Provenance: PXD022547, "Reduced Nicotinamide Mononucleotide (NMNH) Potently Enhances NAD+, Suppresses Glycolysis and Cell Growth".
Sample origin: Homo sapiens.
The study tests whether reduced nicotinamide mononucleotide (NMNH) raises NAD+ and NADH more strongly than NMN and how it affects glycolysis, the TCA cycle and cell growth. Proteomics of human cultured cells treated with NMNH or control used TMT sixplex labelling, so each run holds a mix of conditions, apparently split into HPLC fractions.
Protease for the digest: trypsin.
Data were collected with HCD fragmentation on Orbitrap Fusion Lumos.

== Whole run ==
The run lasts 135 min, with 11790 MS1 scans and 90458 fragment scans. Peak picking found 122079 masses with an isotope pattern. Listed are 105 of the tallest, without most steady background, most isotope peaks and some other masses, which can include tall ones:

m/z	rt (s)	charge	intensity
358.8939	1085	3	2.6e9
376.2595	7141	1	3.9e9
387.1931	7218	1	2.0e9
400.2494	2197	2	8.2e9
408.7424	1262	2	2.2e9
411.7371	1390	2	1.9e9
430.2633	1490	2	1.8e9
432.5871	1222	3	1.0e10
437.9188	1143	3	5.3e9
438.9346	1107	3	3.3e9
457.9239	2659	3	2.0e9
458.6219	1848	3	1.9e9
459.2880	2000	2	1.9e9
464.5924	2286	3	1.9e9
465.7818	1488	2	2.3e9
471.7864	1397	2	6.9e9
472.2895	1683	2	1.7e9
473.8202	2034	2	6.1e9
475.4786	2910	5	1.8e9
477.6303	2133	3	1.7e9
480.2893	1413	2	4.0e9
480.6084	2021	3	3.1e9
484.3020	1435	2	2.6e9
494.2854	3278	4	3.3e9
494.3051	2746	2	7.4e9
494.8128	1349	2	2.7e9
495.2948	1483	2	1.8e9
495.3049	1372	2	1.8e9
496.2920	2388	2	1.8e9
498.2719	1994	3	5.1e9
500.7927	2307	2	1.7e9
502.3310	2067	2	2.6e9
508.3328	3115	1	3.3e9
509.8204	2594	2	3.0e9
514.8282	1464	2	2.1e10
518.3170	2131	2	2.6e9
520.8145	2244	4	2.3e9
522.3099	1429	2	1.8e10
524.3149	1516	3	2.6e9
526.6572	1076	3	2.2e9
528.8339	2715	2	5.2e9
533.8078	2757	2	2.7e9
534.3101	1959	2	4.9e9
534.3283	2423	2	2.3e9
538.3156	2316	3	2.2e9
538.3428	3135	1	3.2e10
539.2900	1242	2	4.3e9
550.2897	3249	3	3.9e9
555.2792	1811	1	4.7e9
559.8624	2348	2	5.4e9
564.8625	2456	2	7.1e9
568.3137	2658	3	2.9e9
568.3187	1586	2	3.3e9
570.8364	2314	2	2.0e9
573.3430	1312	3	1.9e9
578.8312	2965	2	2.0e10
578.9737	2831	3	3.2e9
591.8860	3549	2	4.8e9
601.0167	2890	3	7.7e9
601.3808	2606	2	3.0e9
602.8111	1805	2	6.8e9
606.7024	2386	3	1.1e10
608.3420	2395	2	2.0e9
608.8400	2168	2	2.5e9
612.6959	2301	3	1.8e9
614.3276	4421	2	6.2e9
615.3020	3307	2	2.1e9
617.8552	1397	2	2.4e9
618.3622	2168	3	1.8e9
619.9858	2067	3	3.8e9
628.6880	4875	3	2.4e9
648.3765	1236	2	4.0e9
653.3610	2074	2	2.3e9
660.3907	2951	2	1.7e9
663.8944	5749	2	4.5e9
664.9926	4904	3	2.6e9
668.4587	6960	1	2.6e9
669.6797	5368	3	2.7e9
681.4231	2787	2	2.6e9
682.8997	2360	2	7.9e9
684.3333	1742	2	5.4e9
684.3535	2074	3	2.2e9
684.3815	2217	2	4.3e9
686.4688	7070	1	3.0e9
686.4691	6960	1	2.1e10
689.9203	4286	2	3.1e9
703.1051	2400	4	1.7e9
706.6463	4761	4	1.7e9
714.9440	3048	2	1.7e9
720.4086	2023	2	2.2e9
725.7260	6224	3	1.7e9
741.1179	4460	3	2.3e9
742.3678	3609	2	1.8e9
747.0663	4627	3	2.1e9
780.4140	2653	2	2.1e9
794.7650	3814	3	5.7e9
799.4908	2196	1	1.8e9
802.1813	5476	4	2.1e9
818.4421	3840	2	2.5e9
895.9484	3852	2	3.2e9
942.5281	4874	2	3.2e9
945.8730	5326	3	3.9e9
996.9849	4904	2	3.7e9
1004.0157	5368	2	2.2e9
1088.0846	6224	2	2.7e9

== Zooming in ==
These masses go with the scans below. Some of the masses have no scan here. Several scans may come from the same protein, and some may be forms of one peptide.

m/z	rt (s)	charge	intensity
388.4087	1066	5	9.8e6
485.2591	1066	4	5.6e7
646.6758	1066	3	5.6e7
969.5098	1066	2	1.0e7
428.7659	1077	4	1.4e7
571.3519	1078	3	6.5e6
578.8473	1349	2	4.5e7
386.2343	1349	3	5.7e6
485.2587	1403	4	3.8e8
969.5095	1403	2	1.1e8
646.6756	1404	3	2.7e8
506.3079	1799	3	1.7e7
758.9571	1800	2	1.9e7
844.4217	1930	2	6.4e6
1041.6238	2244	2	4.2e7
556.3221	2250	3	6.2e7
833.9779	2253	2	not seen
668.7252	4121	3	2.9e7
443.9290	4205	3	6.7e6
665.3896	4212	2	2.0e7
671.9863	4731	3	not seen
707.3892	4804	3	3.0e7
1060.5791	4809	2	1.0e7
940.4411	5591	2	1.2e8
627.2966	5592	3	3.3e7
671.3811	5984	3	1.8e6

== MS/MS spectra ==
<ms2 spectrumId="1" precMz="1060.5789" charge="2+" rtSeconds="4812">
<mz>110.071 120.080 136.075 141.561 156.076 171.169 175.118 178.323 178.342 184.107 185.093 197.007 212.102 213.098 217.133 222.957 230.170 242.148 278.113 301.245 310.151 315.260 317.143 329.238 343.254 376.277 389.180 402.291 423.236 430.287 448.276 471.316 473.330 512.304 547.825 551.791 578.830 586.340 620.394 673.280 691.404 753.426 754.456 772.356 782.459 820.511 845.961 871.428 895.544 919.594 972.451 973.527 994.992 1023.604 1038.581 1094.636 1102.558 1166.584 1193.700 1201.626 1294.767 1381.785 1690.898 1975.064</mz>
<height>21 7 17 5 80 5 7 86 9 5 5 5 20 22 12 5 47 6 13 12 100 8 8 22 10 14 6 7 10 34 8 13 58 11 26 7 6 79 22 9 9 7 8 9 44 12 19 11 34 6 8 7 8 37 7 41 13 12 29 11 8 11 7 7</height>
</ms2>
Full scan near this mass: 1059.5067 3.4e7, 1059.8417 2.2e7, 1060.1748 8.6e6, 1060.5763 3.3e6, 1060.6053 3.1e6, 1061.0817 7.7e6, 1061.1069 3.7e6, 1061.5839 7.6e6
Possible peptides:
- [+229.1629]-IQDPVLQAVTSQTSLPGH (99%)
Source protein: tRNA (guanine-N(7)-)-methyltransferase (METTL1, Q9UBP6)
What each peak is: 110.071: immonium H, 156.076: y1, 213.098: y2, 230.170: tag ion, 242.148: internal-LQ, 310.151: y3, 315.260: a1, 317.143: internal-TSQ, 343.254: b1, 423.236: y4, 471.316: b2, 586.340: b3, 782.459: b5, 895.544: b6, 1023.604: b7, 1094.636: b8, 1193.700: b9, 1294.767: b10, 1381.785: b11
Probable co-eluting peptide: [+229.1629]-VTPPEGYEVVTVFPK[+229.1629], charge 2, m/z 1060.60; its peaks: 376.277: y1, 430.287: b2, 473.330: y2, 620.394: y3, 820.511: y5, 1102.558: b8, 1201.626: b9

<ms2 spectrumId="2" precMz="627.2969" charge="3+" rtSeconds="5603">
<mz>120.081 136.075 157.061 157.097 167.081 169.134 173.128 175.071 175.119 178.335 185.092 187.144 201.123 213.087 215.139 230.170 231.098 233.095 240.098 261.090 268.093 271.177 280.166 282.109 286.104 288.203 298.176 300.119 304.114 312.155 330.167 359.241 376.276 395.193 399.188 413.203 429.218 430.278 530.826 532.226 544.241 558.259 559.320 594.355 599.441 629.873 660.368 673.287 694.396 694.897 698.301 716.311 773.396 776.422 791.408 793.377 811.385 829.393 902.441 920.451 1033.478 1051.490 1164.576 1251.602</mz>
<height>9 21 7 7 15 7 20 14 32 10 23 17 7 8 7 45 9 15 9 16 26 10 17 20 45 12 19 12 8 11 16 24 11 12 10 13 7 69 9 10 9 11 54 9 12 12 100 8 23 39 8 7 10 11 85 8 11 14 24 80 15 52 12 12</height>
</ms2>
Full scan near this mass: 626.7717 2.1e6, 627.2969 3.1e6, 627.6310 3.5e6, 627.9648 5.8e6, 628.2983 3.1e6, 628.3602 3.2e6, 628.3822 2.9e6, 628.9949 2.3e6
Possible peptides:
- DSTLDPSLMEMTEAALR (99%)
Source protein: Alkaline phosphatase, placental type (ALPP, P05187)
What each peak is: 157.097: internal-PS-CO, 167.081: internal-PS-H2O, 173.128: internal-SL-CO, 175.071: a2, 175.119: y1, 185.092: internal-PS, 187.144: internal-TL-CO, 201.123: internal-SL, 213.087: internal-DP, 215.139: internal-TL, 231.098: internal-TE, 233.095: internal-MT, 261.090: internal-ME, 271.177: y2-NH3, 280.166: y5^2, 282.109: internal-DPS-H2O, 286.104: b3-H2O, 288.203: y2, 298.176: internal-PSL, 300.119: internal-DPS, 304.114: b3, 312.155: internal-TLD-H2O, 330.167: internal-TLD, 359.241: y3, 399.188: b4-H2O, 413.203: internal-LDPS, 429.218: internal-PSLM, 430.278: y4, 532.226: b5, 558.259: internal-PSLME, 559.320: y5, 660.368: y6, 698.301: b7-H2O, 716.311: b7, 773.396: y7-H2O, 791.408: y7, 811.385: b8-H2O, 829.393: b8, 902.441: y8-H2O, 920.451: y8, 1033.478: y9-H2O, 1051.490: y9, 1164.576: y10, 1251.602: y11

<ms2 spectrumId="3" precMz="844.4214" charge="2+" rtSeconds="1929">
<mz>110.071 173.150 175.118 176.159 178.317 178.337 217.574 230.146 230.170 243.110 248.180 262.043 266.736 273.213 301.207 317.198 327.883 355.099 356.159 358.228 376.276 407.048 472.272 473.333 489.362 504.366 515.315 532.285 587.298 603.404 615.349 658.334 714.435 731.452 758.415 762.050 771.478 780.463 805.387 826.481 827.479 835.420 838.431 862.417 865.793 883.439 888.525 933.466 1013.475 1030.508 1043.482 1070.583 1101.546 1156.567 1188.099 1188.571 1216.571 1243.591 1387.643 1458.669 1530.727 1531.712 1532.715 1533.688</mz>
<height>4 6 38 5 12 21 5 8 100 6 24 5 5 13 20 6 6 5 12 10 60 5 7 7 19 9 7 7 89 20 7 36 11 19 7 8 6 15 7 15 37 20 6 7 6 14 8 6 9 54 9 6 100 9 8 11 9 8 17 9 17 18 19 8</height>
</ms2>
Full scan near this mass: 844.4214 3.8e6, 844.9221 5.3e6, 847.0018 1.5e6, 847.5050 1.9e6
Possible peptides:
- [+229.1629]-AGNDAPAGC[+57.0215]LSQAAR (99%)
Source protein: Tumor necrosis factor alpha-induced protein 3 (TNFAIP3, P21580)
What each peak is: 175.118: y1, 230.170: tag ion, 273.213: a1, 301.207: b1, 358.228: b2, 472.272: b3, 532.285: y5, 587.298: b4, 658.334: b5, 835.420: parent-H2O^2, 862.417: y8, 883.439: b8, 933.466: y9, 1013.475: y10-NH3, 1030.508: y10, 1043.482: b9, 1101.546: y11, 1156.567: b10, 1216.571: y12, 1243.591: b11, 1387.643: y14

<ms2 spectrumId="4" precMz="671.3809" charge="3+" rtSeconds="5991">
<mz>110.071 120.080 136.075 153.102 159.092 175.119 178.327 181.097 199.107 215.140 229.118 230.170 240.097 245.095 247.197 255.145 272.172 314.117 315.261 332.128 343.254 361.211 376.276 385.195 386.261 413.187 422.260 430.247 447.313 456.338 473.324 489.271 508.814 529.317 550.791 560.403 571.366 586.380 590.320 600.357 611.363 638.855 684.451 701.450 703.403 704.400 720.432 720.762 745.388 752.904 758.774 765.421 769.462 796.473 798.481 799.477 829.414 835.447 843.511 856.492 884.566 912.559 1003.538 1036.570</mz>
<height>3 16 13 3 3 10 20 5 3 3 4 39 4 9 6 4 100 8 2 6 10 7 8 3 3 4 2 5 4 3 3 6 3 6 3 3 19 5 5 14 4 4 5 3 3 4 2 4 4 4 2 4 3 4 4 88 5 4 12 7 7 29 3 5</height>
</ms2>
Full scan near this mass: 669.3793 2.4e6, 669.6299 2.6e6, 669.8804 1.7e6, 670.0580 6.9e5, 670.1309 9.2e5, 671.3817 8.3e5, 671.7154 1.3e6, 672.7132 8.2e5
Possible peptides:
- [+229.1629]-ILDIDIPM[+15.9949]SVGIIDPR (99%)
Source protein: Alpha-globin transcription factor CP2 (TFCP2, Q12800)
What each peak is: 175.119: y1, 229.118: internal-LD, 230.170: tag ion, 245.095: internal-PM[+15.9949], 255.145: y2-NH3, 272.172: y2, 314.117: internal-PM[+15.9949]S-H2O, 315.261: a1, 332.128: internal-PM[+15.9949]S, 343.254: b1, 456.338: b2, 550.791: y10^2, 571.366: b3, 684.451: b4, 769.462: y7, 799.477: b5, 835.447: y15^2, 856.492: y8, 884.566: a6, 912.559: b6, 1003.538: y9

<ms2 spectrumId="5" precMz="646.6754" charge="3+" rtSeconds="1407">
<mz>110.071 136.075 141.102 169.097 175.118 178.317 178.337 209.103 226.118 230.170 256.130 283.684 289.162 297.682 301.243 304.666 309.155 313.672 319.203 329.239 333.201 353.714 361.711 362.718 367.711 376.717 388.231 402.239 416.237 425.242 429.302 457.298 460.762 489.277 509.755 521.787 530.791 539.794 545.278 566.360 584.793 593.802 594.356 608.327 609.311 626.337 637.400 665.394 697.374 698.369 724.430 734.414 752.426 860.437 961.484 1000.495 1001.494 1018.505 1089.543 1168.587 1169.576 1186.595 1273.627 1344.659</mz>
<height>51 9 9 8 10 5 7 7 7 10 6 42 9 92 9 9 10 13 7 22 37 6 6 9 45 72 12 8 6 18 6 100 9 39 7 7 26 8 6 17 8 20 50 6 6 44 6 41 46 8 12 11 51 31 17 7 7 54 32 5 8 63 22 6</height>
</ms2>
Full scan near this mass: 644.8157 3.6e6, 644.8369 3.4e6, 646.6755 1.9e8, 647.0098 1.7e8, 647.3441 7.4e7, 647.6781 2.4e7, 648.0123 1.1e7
Possible peptides:
- [+229.1629]-VQHASPAGTYAHTVNR (99%)
Source protein: Alkaline phosphatase, placental type (ALPP, P05187) (or a close relative)
What each peak is: 110.071: immonium H, 136.075: immonium Y, 141.102: internal-PA-CO, 169.097: internal-PA, 175.118: y1, 209.103: internal-HA, 226.118: internal-PAG, 230.170: tag ion, 256.130: internal-ASP, 289.162: y2, 297.682: b3^2, 301.243: a1, 304.666: y5-H2O^2, 313.672: y5^2, 329.239: b1, 333.201: b4^2, 367.711: b5-H2O^2, 376.717: b5^2, 388.231: y3, 416.237: b6-H2O^2, 425.242: b6^2, 429.302: a2, 457.298: b2, 460.762: b7^2, 489.277: y4, 509.755: y9^2, 530.791: b9-H2O^2, 539.794: b9^2, 545.278: y10^2, 566.360: a3, 584.793: y11-H2O^2, 593.802: y11^2, 594.356: b3, 608.327: y5-H2O, 609.311: y5-NH3, 626.337: y5, 637.400: a4, 665.394: b4, 697.374: y6, 724.430: a5, 734.414: b5-H2O, 752.426: b5, 860.437: y7, 961.484: y8, 1000.495: y9-H2O, 1001.494: y9-H2O M+1, 1018.505: y9, 1089.543: y10, 1168.587: y11-H2O, 1169.576: y11-NH3, 1186.595: y11, 1273.627: y12, 1344.659: y13

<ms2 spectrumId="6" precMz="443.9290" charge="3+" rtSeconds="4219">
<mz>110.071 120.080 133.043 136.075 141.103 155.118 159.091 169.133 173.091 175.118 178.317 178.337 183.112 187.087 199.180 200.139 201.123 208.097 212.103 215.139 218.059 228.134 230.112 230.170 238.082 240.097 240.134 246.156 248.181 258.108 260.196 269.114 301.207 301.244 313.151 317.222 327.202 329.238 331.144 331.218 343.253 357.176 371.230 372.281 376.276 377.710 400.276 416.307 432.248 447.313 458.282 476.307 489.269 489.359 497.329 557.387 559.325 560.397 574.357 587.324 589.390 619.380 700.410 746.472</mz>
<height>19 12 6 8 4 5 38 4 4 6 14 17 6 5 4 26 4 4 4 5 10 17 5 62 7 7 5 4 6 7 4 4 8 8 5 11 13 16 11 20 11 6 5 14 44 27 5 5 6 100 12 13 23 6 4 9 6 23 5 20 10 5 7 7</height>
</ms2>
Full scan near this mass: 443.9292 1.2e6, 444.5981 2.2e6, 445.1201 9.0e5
Possible peptides:
- NLVQEWLAK[+229.1629] (99%)
Source protein: Alkaline phosphatase, placental type (ALPP, P05187) (or a close relative)
What each peak is: 159.091: immonium W, 200.139: a2, 228.134: b2, 230.170: tag ion, 327.202: b3, 357.176: internal-VQE, 376.276: y1, 447.313: y2, 560.397: y3, 746.472: y4

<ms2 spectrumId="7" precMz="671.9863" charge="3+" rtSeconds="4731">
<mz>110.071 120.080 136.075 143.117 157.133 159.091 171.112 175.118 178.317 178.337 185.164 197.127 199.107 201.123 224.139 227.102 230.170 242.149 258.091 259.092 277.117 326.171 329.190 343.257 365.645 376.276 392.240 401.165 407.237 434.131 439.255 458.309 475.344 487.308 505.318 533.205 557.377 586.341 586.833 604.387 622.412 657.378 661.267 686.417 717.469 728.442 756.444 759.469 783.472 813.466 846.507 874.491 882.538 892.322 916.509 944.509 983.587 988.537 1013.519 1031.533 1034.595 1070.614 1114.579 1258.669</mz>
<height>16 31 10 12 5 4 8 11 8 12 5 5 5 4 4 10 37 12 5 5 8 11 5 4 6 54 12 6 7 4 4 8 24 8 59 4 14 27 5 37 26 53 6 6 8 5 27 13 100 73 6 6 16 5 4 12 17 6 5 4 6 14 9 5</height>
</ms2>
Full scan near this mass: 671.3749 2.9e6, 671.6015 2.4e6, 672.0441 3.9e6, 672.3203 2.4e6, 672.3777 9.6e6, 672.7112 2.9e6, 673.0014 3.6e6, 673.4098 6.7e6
Possible peptides:
- TC[+57.0215]DGVQC[+57.0215]AFEELVEK[+229.1629] (99%)
Source protein: Ras-related protein Rab-18 (RAB18, Q9NP72)
What each peak is: 120.080: immonium F, 230.170: tag ion, 376.276: y1, 434.131: b4, 487.308: y2-H2O, 505.318: y2, 533.205: b5, 604.387: y3, 661.267: b6, 717.469: y4, 846.507: y5, 892.322: b8

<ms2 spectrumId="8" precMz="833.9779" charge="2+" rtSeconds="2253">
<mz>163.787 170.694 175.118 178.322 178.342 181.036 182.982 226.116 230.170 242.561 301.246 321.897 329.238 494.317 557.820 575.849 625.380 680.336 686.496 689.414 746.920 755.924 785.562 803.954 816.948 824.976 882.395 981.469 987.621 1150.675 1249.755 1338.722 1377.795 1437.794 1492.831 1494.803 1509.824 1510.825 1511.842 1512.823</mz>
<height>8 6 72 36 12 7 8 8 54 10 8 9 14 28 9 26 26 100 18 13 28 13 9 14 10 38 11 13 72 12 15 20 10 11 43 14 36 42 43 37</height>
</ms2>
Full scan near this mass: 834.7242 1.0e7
Possible peptides:
- [+229.1629]-VK[+229.1629]VSDYVQDR (99%)
Source protein: tRNA (guanine-N(7)-)-methyltransferase (METTL1, Q9UBP6)
What each peak is: 175.118: y1, 230.170: tag ion, 301.246: a1, 329.238: b1, 494.317: b5^2, 575.849: b6^2, 625.380: b7^2, 680.336: y5, 686.496: b2, 689.414: b8^2, 746.920: b9^2, 785.562: b3, 824.976: parent-H2O^2, 882.395: y7, 981.469: y8, 987.621: b5, 1150.675: b6, 1249.755: b7, 1338.722: y9, 1377.795: b8, 1492.831: b9

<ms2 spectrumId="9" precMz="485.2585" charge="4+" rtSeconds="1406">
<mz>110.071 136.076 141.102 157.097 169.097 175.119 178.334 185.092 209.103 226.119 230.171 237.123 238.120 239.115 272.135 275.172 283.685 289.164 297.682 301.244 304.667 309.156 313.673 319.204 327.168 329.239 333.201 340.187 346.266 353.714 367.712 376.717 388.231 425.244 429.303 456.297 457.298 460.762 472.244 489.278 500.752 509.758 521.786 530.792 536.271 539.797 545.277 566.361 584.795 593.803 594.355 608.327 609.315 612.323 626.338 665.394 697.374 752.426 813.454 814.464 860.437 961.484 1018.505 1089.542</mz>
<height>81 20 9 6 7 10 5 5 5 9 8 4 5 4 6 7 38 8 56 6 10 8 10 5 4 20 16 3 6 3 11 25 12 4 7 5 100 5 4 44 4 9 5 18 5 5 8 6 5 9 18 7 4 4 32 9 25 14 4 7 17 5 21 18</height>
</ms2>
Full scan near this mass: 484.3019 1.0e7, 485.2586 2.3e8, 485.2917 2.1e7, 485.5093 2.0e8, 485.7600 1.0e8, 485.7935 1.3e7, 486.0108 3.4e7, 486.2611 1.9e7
Same neutral mass as scan 5, at another charge and at about the same time. Recurring here: that scan's y6, y7, y8, y9, y9^2, y10, y10^2 and y11^2.
Possible peptides:
- [+229.1629]-VQHASPAGTYAHTVNR (99%)
Source protein: Alkaline phosphatase, placental type (ALPP, P05187) (or a close relative)
What each peak is: 110.071: immonium H, 136.076: immonium Y, 141.102: internal-PA-CO, 157.097: internal-SP-CO, 169.097: internal-PA, 175.119: y1, 185.092: internal-SP, 209.103: internal-HA, 226.119: internal-PAG, 230.171: tag ion, 239.115: internal-HT, 272.135: y2-NH3, 289.164: y2, 297.682: b3^2, 301.244: a1, 304.667: y5-H2O^2, 313.673: y5^2, 327.168: internal-ASPA, 329.239: b1, 333.201: b4^2, 340.187: y6-H2O^2, 367.712: b5-H2O^2, 376.717: b5^2, 388.231: y3, 425.244: b6^2, 429.303: a2, 457.298: b2, 460.762: b7^2, 489.278: y4, 500.752: y9-H2O^2, 509.758: y9^2, 530.792: b9-H2O^2, 536.271: y10-H2O^2, 539.797: b9^2, 545.277: y10^2, 566.361: a3, 584.795: y11-H2O^2, 593.803: y11^2, 594.355: b3, 608.327: y5-H2O, 609.315: y5-NH3, 612.323: b10-H2O^2, 626.338: y5, 665.394: b4, 697.374: y6, 752.426: b5, 860.437: y7, 961.484: y8, 1018.505: y9, 1089.542: y10

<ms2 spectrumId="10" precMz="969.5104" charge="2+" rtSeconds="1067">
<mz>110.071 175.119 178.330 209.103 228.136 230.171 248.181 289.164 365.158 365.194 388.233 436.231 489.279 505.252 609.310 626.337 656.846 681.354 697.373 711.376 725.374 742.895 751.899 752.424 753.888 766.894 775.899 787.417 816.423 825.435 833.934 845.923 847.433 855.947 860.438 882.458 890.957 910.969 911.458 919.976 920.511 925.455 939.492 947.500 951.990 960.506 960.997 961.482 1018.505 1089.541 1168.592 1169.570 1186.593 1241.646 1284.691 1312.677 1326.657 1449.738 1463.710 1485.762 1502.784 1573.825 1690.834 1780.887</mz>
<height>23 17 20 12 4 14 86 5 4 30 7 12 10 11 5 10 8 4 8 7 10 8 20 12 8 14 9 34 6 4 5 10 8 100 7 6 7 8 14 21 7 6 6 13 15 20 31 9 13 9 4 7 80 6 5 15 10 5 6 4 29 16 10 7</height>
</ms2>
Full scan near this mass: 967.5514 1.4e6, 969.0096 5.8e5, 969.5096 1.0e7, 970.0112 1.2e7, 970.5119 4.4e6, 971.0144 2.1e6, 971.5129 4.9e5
Same neutral mass as scan 9, in a different charge state, but 6 min earlier. The peaks in common include that scan's y3, y4, y5, y6, y7, y8, y9 and y10.
Possible peptides:
- [+229.1629]-VQHASPAGTYAHTVNR (99%)
Source protein: Alkaline phosphatase, placental type (ALPP, P05187) (or a close relative)
What each peak is: 110.071: immonium H, 175.119: y1, 209.103: internal-HA, 230.171: tag ion, 289.164: y2, 388.233: y3, 489.279: y4, 609.310: y5-NH3, 626.337: y5, 656.846: b11^2, 697.373: y6, 725.374: b12^2, 752.424: b5, 766.894: b13-H2O^2, 775.899: b13^2, 816.423: b14-H2O^2, 825.435: b14^2, 860.438: y7, 882.458: b15^2, 920.511: b7, 960.506: parent-H2O^2, 960.997: parent-NH3^2, 961.482: y8, 1018.505: y9, 1089.541: y10, 1168.592: y11-H2O, 1169.570: y11-NH3, 1186.593: y11, 1241.646: b10, 1284.691: a11, 1312.677: b11, 1326.657: y13-H2O, 1449.738: b12, 1463.710: y14-H2O

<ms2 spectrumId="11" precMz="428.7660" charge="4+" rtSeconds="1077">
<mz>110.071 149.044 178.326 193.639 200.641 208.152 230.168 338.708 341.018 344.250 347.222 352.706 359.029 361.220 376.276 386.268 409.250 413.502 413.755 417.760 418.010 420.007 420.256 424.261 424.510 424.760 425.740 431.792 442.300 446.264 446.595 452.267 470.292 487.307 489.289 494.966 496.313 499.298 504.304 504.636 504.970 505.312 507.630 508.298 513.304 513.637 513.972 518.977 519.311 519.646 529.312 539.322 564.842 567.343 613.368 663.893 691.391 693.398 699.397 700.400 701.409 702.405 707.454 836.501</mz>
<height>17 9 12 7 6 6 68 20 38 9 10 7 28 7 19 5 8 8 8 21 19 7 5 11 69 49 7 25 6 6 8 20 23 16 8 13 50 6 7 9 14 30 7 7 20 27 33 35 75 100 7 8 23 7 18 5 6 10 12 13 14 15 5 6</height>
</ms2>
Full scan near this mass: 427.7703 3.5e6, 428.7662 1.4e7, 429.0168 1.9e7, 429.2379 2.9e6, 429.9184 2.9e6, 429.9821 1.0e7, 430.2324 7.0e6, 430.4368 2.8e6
Possible peptides:
- [+229.1629]-RTPHEK[+229.1629]EK[+229.1629] (99%)
Source protein: Alpha-globin transcription factor CP2 (TFCP2, Q12800)
What each peak is: 110.071: immonium H, 193.639: b1^2, 230.168: tag ion, 352.706: b4-NH3^2, 361.220: b4^2, 376.276: y1, 386.268: b1, 409.250: y6^3, 424.261: parent-H2O^4, 424.510: parent-NH3^4, 424.760: parent-NH3^4 M+1, 425.740: b5^2, 431.792: y3^2, 446.264: b7^3, 446.595: b7^3 M+1, 470.292: b2-NH3, 487.307: y2-H2O, 496.313: y4^2, 564.842: y5^2, 567.343: b3-NH3, 613.368: y6^2, 663.893: y7^2

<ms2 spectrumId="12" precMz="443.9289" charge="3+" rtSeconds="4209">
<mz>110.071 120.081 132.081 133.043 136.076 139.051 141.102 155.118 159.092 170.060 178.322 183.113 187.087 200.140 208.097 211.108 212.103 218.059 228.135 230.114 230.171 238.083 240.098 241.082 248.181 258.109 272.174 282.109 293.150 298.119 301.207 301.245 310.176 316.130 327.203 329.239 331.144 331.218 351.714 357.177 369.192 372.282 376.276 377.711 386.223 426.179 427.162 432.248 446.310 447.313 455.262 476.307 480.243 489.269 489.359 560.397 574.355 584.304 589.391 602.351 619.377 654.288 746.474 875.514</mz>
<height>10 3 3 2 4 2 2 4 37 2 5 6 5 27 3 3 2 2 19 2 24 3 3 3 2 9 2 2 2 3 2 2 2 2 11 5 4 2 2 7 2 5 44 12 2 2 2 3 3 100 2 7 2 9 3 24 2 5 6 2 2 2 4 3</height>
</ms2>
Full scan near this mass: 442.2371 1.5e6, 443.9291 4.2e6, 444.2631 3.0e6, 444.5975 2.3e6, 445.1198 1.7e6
The same precursor as scan 6 and at about the same time. Shared peaks include scan 6's b2, b3, y1, y2, y3 and y4.
Possible peptides:
- NLVQEWLAK[+229.1629] (99%)
Source protein: Alkaline phosphatase, placental type (ALPP, P05187) (or a close relative)
What each peak is: 159.092: immonium W, 200.140: a2, 211.108: b2-NH3, 228.135: b2, 230.114: internal-QE-CO, 230.171: tag ion, 240.098: internal-QE-H2O, 258.109: internal-QE, 298.119: internal-EW-H2O, 310.176: b3-NH3, 316.130: internal-EW, 327.203: b3, 357.177: internal-VQE, 376.276: y1, 447.313: y2, 455.262: b4, 560.397: y3, 584.304: b5, 746.474: y4, 875.514: y5

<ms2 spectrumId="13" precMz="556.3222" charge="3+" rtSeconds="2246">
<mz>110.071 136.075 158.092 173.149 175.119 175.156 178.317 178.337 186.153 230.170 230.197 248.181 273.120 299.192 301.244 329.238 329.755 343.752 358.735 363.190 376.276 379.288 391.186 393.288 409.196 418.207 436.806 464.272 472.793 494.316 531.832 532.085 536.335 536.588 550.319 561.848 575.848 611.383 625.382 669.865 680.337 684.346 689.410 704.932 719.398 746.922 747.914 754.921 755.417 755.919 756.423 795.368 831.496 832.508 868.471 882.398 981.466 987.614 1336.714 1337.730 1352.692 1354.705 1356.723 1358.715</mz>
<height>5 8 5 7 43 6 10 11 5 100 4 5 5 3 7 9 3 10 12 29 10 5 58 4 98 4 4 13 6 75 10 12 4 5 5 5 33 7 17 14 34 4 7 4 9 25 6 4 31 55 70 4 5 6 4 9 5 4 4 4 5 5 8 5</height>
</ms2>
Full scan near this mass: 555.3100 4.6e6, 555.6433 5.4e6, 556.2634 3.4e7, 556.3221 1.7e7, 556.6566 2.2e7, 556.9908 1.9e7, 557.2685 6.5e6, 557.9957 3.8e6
The same neutral mass as scan 8, at another charge and at about the same time. The peaks in common include scan 8's b6^2, b7^2, b8^2, b9^2, y1, y5, y7 and y8.
Possible peptides:
- [+229.1629]-VK[+229.1629]VSDYVQDR (99%)
Source protein: tRNA (guanine-N(7)-)-methyltransferase (METTL1, Q9UBP6)
What each peak is: 136.075: immonium Y, 158.092: y1-NH3, 175.119: y1, 230.170: tag ion, 273.120: y2-NH3, 301.244: a1, 329.238: b1, 343.752: b2^2, 393.288: b3^2, 418.207: y3, 436.806: b4^2, 494.316: b5^2, 550.319: parent-H2O^3, 575.848: b6^2, 625.382: b7^2, 669.865: y9^2, 680.337: y5, 689.410: b8^2, 746.922: b9^2, 795.368: y6, 882.398: y7, 981.466: y8, 987.614: b5

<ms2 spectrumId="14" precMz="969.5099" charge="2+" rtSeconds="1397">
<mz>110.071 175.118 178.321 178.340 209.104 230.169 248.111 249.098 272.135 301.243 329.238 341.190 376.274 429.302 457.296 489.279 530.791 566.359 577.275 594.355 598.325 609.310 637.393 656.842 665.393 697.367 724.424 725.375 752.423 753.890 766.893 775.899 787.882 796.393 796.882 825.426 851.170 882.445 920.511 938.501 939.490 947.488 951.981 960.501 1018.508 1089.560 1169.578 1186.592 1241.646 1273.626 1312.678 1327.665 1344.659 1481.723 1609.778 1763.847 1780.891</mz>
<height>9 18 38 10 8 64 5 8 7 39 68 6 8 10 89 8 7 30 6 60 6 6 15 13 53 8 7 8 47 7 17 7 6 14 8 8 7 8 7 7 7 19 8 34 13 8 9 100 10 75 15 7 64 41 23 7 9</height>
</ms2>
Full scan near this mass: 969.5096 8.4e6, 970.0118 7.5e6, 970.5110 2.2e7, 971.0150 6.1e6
Same neutral mass as scan 9, in a different charge state and at about the same time. Recurring here: scan 9's b2, b3, b4, b5, y1, y4, y6 and y9.
Possible peptides:
- [+229.1629]-VQHASPAGTYAHTVNR (99%)
Source protein: Alkaline phosphatase, placental type (ALPP, P05187) (or a close relative)
What each peak is: 110.071: immonium H, 175.118: y1, 209.104: internal-HA, 230.169: tag ion, 272.135: y2-NH3, 301.243: a1, 329.238: b1, 429.302: a2, 457.296: b2, 489.279: y4, 530.791: b9-H2O^2, 566.359: a3, 594.355: b3, 609.310: y5-NH3, 637.393: a4, 656.842: b11^2, 665.393: b4, 697.367: y6, 724.424: a5, 725.375: b12^2, 752.423: b5, 766.893: b13-H2O^2, 775.899: b13^2, 796.393: y15-H2O^2, 796.882: y15-NH3^2, 825.426: b14^2, 882.445: b15^2, 920.511: b7, 960.501: parent-H2O^2, 1018.508: y9, 1169.578: y11-NH3, 1186.592: y11, 1241.646: b10, 1273.626: y12, 1312.678: b11, 1344.659: y13, 1481.723: y14, 1609.778: y15

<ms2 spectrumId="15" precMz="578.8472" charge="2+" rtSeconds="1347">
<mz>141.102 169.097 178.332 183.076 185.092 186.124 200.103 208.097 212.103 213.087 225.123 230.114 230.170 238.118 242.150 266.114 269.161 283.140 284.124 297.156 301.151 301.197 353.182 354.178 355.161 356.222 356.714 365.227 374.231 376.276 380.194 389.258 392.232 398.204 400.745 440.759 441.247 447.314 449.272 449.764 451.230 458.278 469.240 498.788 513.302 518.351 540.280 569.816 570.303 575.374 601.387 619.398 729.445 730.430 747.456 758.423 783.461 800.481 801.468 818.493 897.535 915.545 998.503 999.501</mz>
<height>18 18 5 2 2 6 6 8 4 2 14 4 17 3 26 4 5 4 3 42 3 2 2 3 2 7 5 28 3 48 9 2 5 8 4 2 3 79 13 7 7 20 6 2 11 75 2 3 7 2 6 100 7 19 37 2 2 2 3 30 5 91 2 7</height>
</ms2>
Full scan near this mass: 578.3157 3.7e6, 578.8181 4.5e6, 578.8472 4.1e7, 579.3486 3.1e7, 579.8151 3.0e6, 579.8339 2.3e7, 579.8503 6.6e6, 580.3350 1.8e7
Possible peptides:
- LQPAQTAAK[+229.1629] (99%)
Source protein: Alkaline phosphatase, placental type (ALPP, P05187) (or a close relative)
What each peak is: 141.102: internal-PA-CO, 169.097: internal-PA, 200.103: internal-AQ, 212.103: internal-QT-H2O, 225.123: b2-NH3, 230.114: internal-QT, 230.170: tag ion, 242.150: b2, 283.140: internal-AQT-H2O, 297.156: internal-QPA, 301.151: internal-AQT, 301.197: y4-H2O^2, 365.227: y5-H2O^2, 374.231: y5^2, 376.276: y1, 392.232: b4-H2O, 398.204: internal-PAQT, 400.745: y6-H2O^2, 447.314: y2, 449.272: y7-H2O^2, 449.764: y7-NH3^2, 458.278: y7^2, 469.240: internal-PAQTA, 513.302: y8-H2O^2, 518.351: y3, 540.280: internal-PAQTAA, 601.387: y4-H2O, 619.398: y4, 729.445: y5-H2O, 730.430: y5-NH3, 747.456: y5, 800.481: y6-H2O, 801.468: y6-NH3, 818.493: y6, 897.535: y7-H2O, 915.545: y7

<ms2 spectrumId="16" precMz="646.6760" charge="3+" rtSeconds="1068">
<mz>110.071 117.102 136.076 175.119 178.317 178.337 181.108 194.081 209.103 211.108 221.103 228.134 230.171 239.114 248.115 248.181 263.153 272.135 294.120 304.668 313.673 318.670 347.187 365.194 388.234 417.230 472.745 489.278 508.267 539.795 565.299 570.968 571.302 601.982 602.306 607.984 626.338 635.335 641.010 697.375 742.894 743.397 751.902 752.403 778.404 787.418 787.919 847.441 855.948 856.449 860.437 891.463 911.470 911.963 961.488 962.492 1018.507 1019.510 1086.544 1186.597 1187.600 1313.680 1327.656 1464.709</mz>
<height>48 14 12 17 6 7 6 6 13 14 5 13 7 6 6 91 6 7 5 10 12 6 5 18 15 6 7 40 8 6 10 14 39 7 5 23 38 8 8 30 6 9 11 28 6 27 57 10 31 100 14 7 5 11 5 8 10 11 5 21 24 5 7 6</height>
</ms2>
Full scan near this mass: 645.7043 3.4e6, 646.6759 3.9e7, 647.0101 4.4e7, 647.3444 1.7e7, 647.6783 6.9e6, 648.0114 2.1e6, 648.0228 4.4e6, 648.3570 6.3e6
The same neutral mass as scan 10, at another charge and at about the same time. The peaks in common include scan 10's y3, y4, y5, y6, y7, y8, y9 and y11.
Possible peptides:
- [+229.1629]-VQHASPAGTYAHTVNR (99%)
Source protein: Alkaline phosphatase, placental type (ALPP, P05187) (or a close relative)
What each peak is: 110.071: immonium H, 136.076: immonium Y, 175.119: y1, 230.171: tag ion, 272.135: y2-NH3, 304.668: y5-H2O^2, 313.673: y5^2, 388.234: y3, 489.278: y4, 539.795: b9^2, 626.338: y5, 697.375: y6, 860.437: y7, 961.488: y8, 1018.507: y9, 1019.510: y9 M+1, 1186.597: y11, 1187.600: y11 M+1, 1464.709: y14-NH3

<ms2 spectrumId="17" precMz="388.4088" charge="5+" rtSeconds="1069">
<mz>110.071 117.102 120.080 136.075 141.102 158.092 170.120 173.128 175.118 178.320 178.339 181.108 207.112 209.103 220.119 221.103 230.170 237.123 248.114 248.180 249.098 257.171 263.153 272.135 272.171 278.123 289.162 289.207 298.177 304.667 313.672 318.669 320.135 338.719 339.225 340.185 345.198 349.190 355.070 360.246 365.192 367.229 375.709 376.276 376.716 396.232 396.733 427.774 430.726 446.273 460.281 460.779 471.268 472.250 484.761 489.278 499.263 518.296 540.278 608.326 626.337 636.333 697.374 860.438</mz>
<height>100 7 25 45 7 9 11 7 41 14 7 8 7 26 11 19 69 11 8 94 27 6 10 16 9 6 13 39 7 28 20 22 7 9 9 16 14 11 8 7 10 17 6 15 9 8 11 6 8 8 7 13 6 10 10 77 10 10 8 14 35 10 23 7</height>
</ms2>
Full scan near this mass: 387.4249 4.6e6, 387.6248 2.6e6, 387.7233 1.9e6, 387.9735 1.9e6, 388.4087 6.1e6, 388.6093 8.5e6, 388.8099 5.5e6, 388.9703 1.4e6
The same neutral mass as scan 10, in a different charge state and at about the same time. The peaks in common include that scan's y1, y2, y4, y5, y6 and y7.
Possible peptides:
- [+229.1629]-VQHASPAGTYAHTVNR (90%)
Source protein: Alkaline phosphatase, placental type (ALPP, P05187) (or a close relative)
What each peak is: 110.071: immonium H, 136.075: immonium Y, 158.092: y1-NH3, 175.118: y1, 181.108: internal-HA-CO, 209.103: internal-HA, 230.170: tag ion, 272.135: y2-NH3, 289.162: y2, 304.667: y5-H2O^2, 313.672: y5^2, 340.185: y6-H2O^2, 349.190: y6^2, 376.716: b5^2, 430.726: y7^2, 471.268: y4-H2O, 472.250: y4-NH3, 489.278: y4, 608.326: y5-H2O, 626.337: y5, 697.374: y6, 860.438: y7

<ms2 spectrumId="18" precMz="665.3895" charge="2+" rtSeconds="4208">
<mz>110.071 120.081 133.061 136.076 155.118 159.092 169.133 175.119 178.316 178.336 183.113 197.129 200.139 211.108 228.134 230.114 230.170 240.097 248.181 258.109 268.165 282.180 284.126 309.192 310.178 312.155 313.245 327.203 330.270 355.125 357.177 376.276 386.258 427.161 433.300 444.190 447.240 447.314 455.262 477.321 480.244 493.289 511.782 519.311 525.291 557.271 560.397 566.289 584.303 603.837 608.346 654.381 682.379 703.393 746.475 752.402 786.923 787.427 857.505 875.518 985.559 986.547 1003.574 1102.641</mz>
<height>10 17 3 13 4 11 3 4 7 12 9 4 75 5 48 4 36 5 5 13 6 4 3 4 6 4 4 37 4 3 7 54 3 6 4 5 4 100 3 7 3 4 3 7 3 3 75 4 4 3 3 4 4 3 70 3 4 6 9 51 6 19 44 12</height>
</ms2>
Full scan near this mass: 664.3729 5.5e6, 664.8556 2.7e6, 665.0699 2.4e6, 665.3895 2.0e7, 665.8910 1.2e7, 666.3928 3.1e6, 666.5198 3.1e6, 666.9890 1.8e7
Same neutral mass as scan 12, in a different charge state and at about the same time. Recurring here: scan 12's b3, b4, b5, y1, y2, y3, y4 and y5.
Possible peptides:
- NLVQEWLAK[+229.1629] (99%)
Source protein: Alkaline phosphatase, placental type (ALPP, P05187) (or a close relative)
What each peak is: 159.092: immonium W, 200.139: a2, 211.108: b2-NH3, 228.134: b2, 230.114: internal-QE-CO, 230.170: tag ion, 240.097: internal-QE-H2O, 258.109: internal-QE, 309.192: b3-H2O, 310.178: b3-NH3, 327.203: b3, 357.177: internal-VQE, 376.276: y1, 444.190: internal-QEW, 447.314: y2, 455.262: b4, 493.289: y6-H2O^2, 557.271: internal-QEWL, 560.397: y3, 566.289: b5-H2O, 584.303: b5, 746.475: y4, 857.505: y5-H2O, 875.518: y5, 985.559: y6-H2O, 986.547: y6-NH3, 1003.574: y6, 1102.641: y7

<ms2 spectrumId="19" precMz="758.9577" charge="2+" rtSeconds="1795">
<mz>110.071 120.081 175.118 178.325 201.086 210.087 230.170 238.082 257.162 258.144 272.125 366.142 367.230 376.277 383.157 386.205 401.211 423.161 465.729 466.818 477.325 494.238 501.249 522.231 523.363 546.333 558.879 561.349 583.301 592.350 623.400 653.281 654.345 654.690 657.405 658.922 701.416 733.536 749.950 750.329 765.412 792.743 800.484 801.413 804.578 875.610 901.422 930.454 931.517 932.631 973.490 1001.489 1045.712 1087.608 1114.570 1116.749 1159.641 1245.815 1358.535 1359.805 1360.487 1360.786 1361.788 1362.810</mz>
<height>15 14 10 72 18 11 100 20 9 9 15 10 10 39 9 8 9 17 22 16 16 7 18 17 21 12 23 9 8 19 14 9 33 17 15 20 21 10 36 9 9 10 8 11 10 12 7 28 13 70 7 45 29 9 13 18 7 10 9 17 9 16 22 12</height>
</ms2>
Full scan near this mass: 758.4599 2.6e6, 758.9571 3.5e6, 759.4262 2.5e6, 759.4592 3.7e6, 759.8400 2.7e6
Possible peptides:
- EAAEALGAAK[+229.1629]K[+229.1629] (99%)
Source protein: Alkaline phosphatase, placental type (ALPP, P05187)
What each peak is: 201.086: b2, 230.170: tag ion, 272.125: b3, 376.277: y1, 383.157: b4-H2O, 466.818: y5^2, 523.363: y6^2, 558.879: y7^2, 623.400: y8^2, 658.922: y9^2, 733.536: y2, 749.950: parent-H2O^2, 804.578: y3, 875.610: y4, 932.631: y5, 1045.712: y6, 1116.749: y7

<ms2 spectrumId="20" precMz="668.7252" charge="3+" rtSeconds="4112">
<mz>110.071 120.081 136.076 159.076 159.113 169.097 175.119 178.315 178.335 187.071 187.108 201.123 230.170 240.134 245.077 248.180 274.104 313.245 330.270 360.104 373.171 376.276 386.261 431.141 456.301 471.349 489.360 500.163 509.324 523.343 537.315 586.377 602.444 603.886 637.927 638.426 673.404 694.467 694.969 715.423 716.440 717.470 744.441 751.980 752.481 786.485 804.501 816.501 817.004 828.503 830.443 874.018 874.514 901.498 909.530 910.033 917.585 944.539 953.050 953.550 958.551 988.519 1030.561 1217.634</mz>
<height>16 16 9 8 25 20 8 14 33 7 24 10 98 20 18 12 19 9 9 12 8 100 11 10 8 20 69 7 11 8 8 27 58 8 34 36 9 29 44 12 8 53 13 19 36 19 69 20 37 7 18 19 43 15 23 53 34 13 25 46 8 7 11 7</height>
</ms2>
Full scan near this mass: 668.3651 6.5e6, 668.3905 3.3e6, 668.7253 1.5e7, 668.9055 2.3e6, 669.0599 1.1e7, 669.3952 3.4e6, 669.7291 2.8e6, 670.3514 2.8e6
Possible peptides: no peptide assigned

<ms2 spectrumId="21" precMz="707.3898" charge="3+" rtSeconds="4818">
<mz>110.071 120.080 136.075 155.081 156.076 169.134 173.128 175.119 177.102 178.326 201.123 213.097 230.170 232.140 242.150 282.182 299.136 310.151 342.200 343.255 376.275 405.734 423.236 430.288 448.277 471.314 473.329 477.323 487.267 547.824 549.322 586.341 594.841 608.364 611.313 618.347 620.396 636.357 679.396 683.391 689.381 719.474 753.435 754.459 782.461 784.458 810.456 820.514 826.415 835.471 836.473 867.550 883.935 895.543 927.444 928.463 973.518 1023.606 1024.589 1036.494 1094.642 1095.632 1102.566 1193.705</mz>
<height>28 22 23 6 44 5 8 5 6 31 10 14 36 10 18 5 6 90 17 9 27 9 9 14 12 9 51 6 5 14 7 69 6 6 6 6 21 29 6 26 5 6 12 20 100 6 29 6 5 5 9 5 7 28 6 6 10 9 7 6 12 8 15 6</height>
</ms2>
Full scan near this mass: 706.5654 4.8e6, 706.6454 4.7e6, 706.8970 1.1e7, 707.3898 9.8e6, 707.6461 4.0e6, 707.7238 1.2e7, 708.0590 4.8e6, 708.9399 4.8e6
Same neutral mass as scan 1, in a different charge state and at about the same time. Recurring here: that scan's b6, b7, b8, b9, y1, y2, y3 and y4.
Possible peptides:
- [+229.1629]-IQDPVLQAVTSQTSLPGH (99%)
Source protein: tRNA (guanine-N(7)-)-methyltransferase (METTL1, Q9UBP6)
What each peak is: 110.071: immonium H, 155.081: internal-PG, 156.076: y1, 173.128: internal-VT-CO, 201.123: internal-VT, 213.097: y2, 230.170: tag ion, 242.150: internal-LQ, 310.151: y3, 343.255: b1, 423.236: y4, 471.314: b2, 586.341: b3, 611.313: y6, 683.391: b4, 782.461: b5, 826.415: y8, 867.550: a6, 895.543: b6, 927.444: y9, 1023.606: b7, 1094.642: b8, 1193.705: b9
Probable co-eluting peptide: [+229.1629]-VTPPEGYEVVTVFPK[+229.1629], charge 3, m/z 707.41; its peaks: 376.275: y1, 430.288: b2, 473.329: y2, 620.396: y3, 753.435: b5, 810.456: b6, 820.514: y5, 973.518: b7, 1102.566: b8

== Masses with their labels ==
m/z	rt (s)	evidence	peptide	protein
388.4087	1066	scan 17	[+229.1629]-VQHASPAGTYAHTVNR	ALPP (or a close relative)
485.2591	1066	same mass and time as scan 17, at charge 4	[+229.1629]-VQHASPAGTYAHTVNR	ALPP (or a close relative)
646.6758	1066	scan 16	[+229.1629]-VQHASPAGTYAHTVNR	ALPP (or a close relative)
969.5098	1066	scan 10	[+229.1629]-VQHASPAGTYAHTVNR	ALPP (or a close relative)
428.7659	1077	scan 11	[+229.1629]-RTPHEK[+229.1629]EK[+229.1629]	TFCP2
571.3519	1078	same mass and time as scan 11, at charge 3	[+229.1629]-RTPHEK[+229.1629]EK[+229.1629]	TFCP2
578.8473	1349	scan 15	LQPAQTAAK[+229.1629]	ALPP (or a close relative)
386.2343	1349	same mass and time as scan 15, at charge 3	LQPAQTAAK[+229.1629]	ALPP (or a close relative)
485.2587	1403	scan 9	[+229.1629]-VQHASPAGTYAHTVNR	ALPP (or a close relative)
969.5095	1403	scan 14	[+229.1629]-VQHASPAGTYAHTVNR	ALPP (or a close relative)
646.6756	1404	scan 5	[+229.1629]-VQHASPAGTYAHTVNR	ALPP (or a close relative)
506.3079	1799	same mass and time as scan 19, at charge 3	EAAEALGAAK[+229.1629]K[+229.1629]	ALPP
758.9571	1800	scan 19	EAAEALGAAK[+229.1629]K[+229.1629]	ALPP
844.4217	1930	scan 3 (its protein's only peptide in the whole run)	[+229.1629]-AGNDAPAGC[+57.0215]LSQAAR	TNFAIP3 (rests on one peptide)
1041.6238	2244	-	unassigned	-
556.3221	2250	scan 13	[+229.1629]-VK[+229.1629]VSDYVQDR	METTL1
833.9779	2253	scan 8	[+229.1629]-VK[+229.1629]VSDYVQDR	METTL1
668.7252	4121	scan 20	unassigned	-
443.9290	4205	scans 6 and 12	NLVQEWLAK[+229.1629]	ALPP (or a close relative)
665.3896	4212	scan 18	NLVQEWLAK[+229.1629]	ALPP (or a close relative)
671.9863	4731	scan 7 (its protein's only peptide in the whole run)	TC[+57.0215]DGVQC[+57.0215]AFEELVEK[+229.1629]	RAB18 (rests on one peptide)
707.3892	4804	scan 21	[+229.1629]-IQDPVLQAVTSQTSLPGH	METTL1
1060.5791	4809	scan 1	[+229.1629]-IQDPVLQAVTSQTSLPGH	METTL1
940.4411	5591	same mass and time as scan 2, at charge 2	DSTLDPSLMEMTEAALR	ALPP
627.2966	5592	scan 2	DSTLDPSLMEMTEAALR	ALPP
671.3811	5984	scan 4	[+229.1629]-ILDIDIPM[+15.9949]SVGIIDPR	TFCP2

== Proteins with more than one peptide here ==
- Scans 1, 8, 13 and 21: 2 peptides of tRNA (guanine-N(7)-)-methyltransferase (METTL1, Q9UBP6). These scans cover residues 110-119 and 259-276 of its 276 residues.
- Scans 2, 5, 6, 9, 10, 12, 14, 15, 16, 17, 18 and 19: 5 peptides of Alkaline phosphatase, placental type (ALPP, P05187). These scans cover residues 37-56, 173-188, 254-262 and 303-319 of its 535 residues. 3 of the peptides could also come from a close relative.
- Scans 4 and 11: 2 peptides of Alpha-globin transcription factor CP2 (TFCP2, Q12800). These scans cover residues 149-164 and 257-264 of its 502 residues.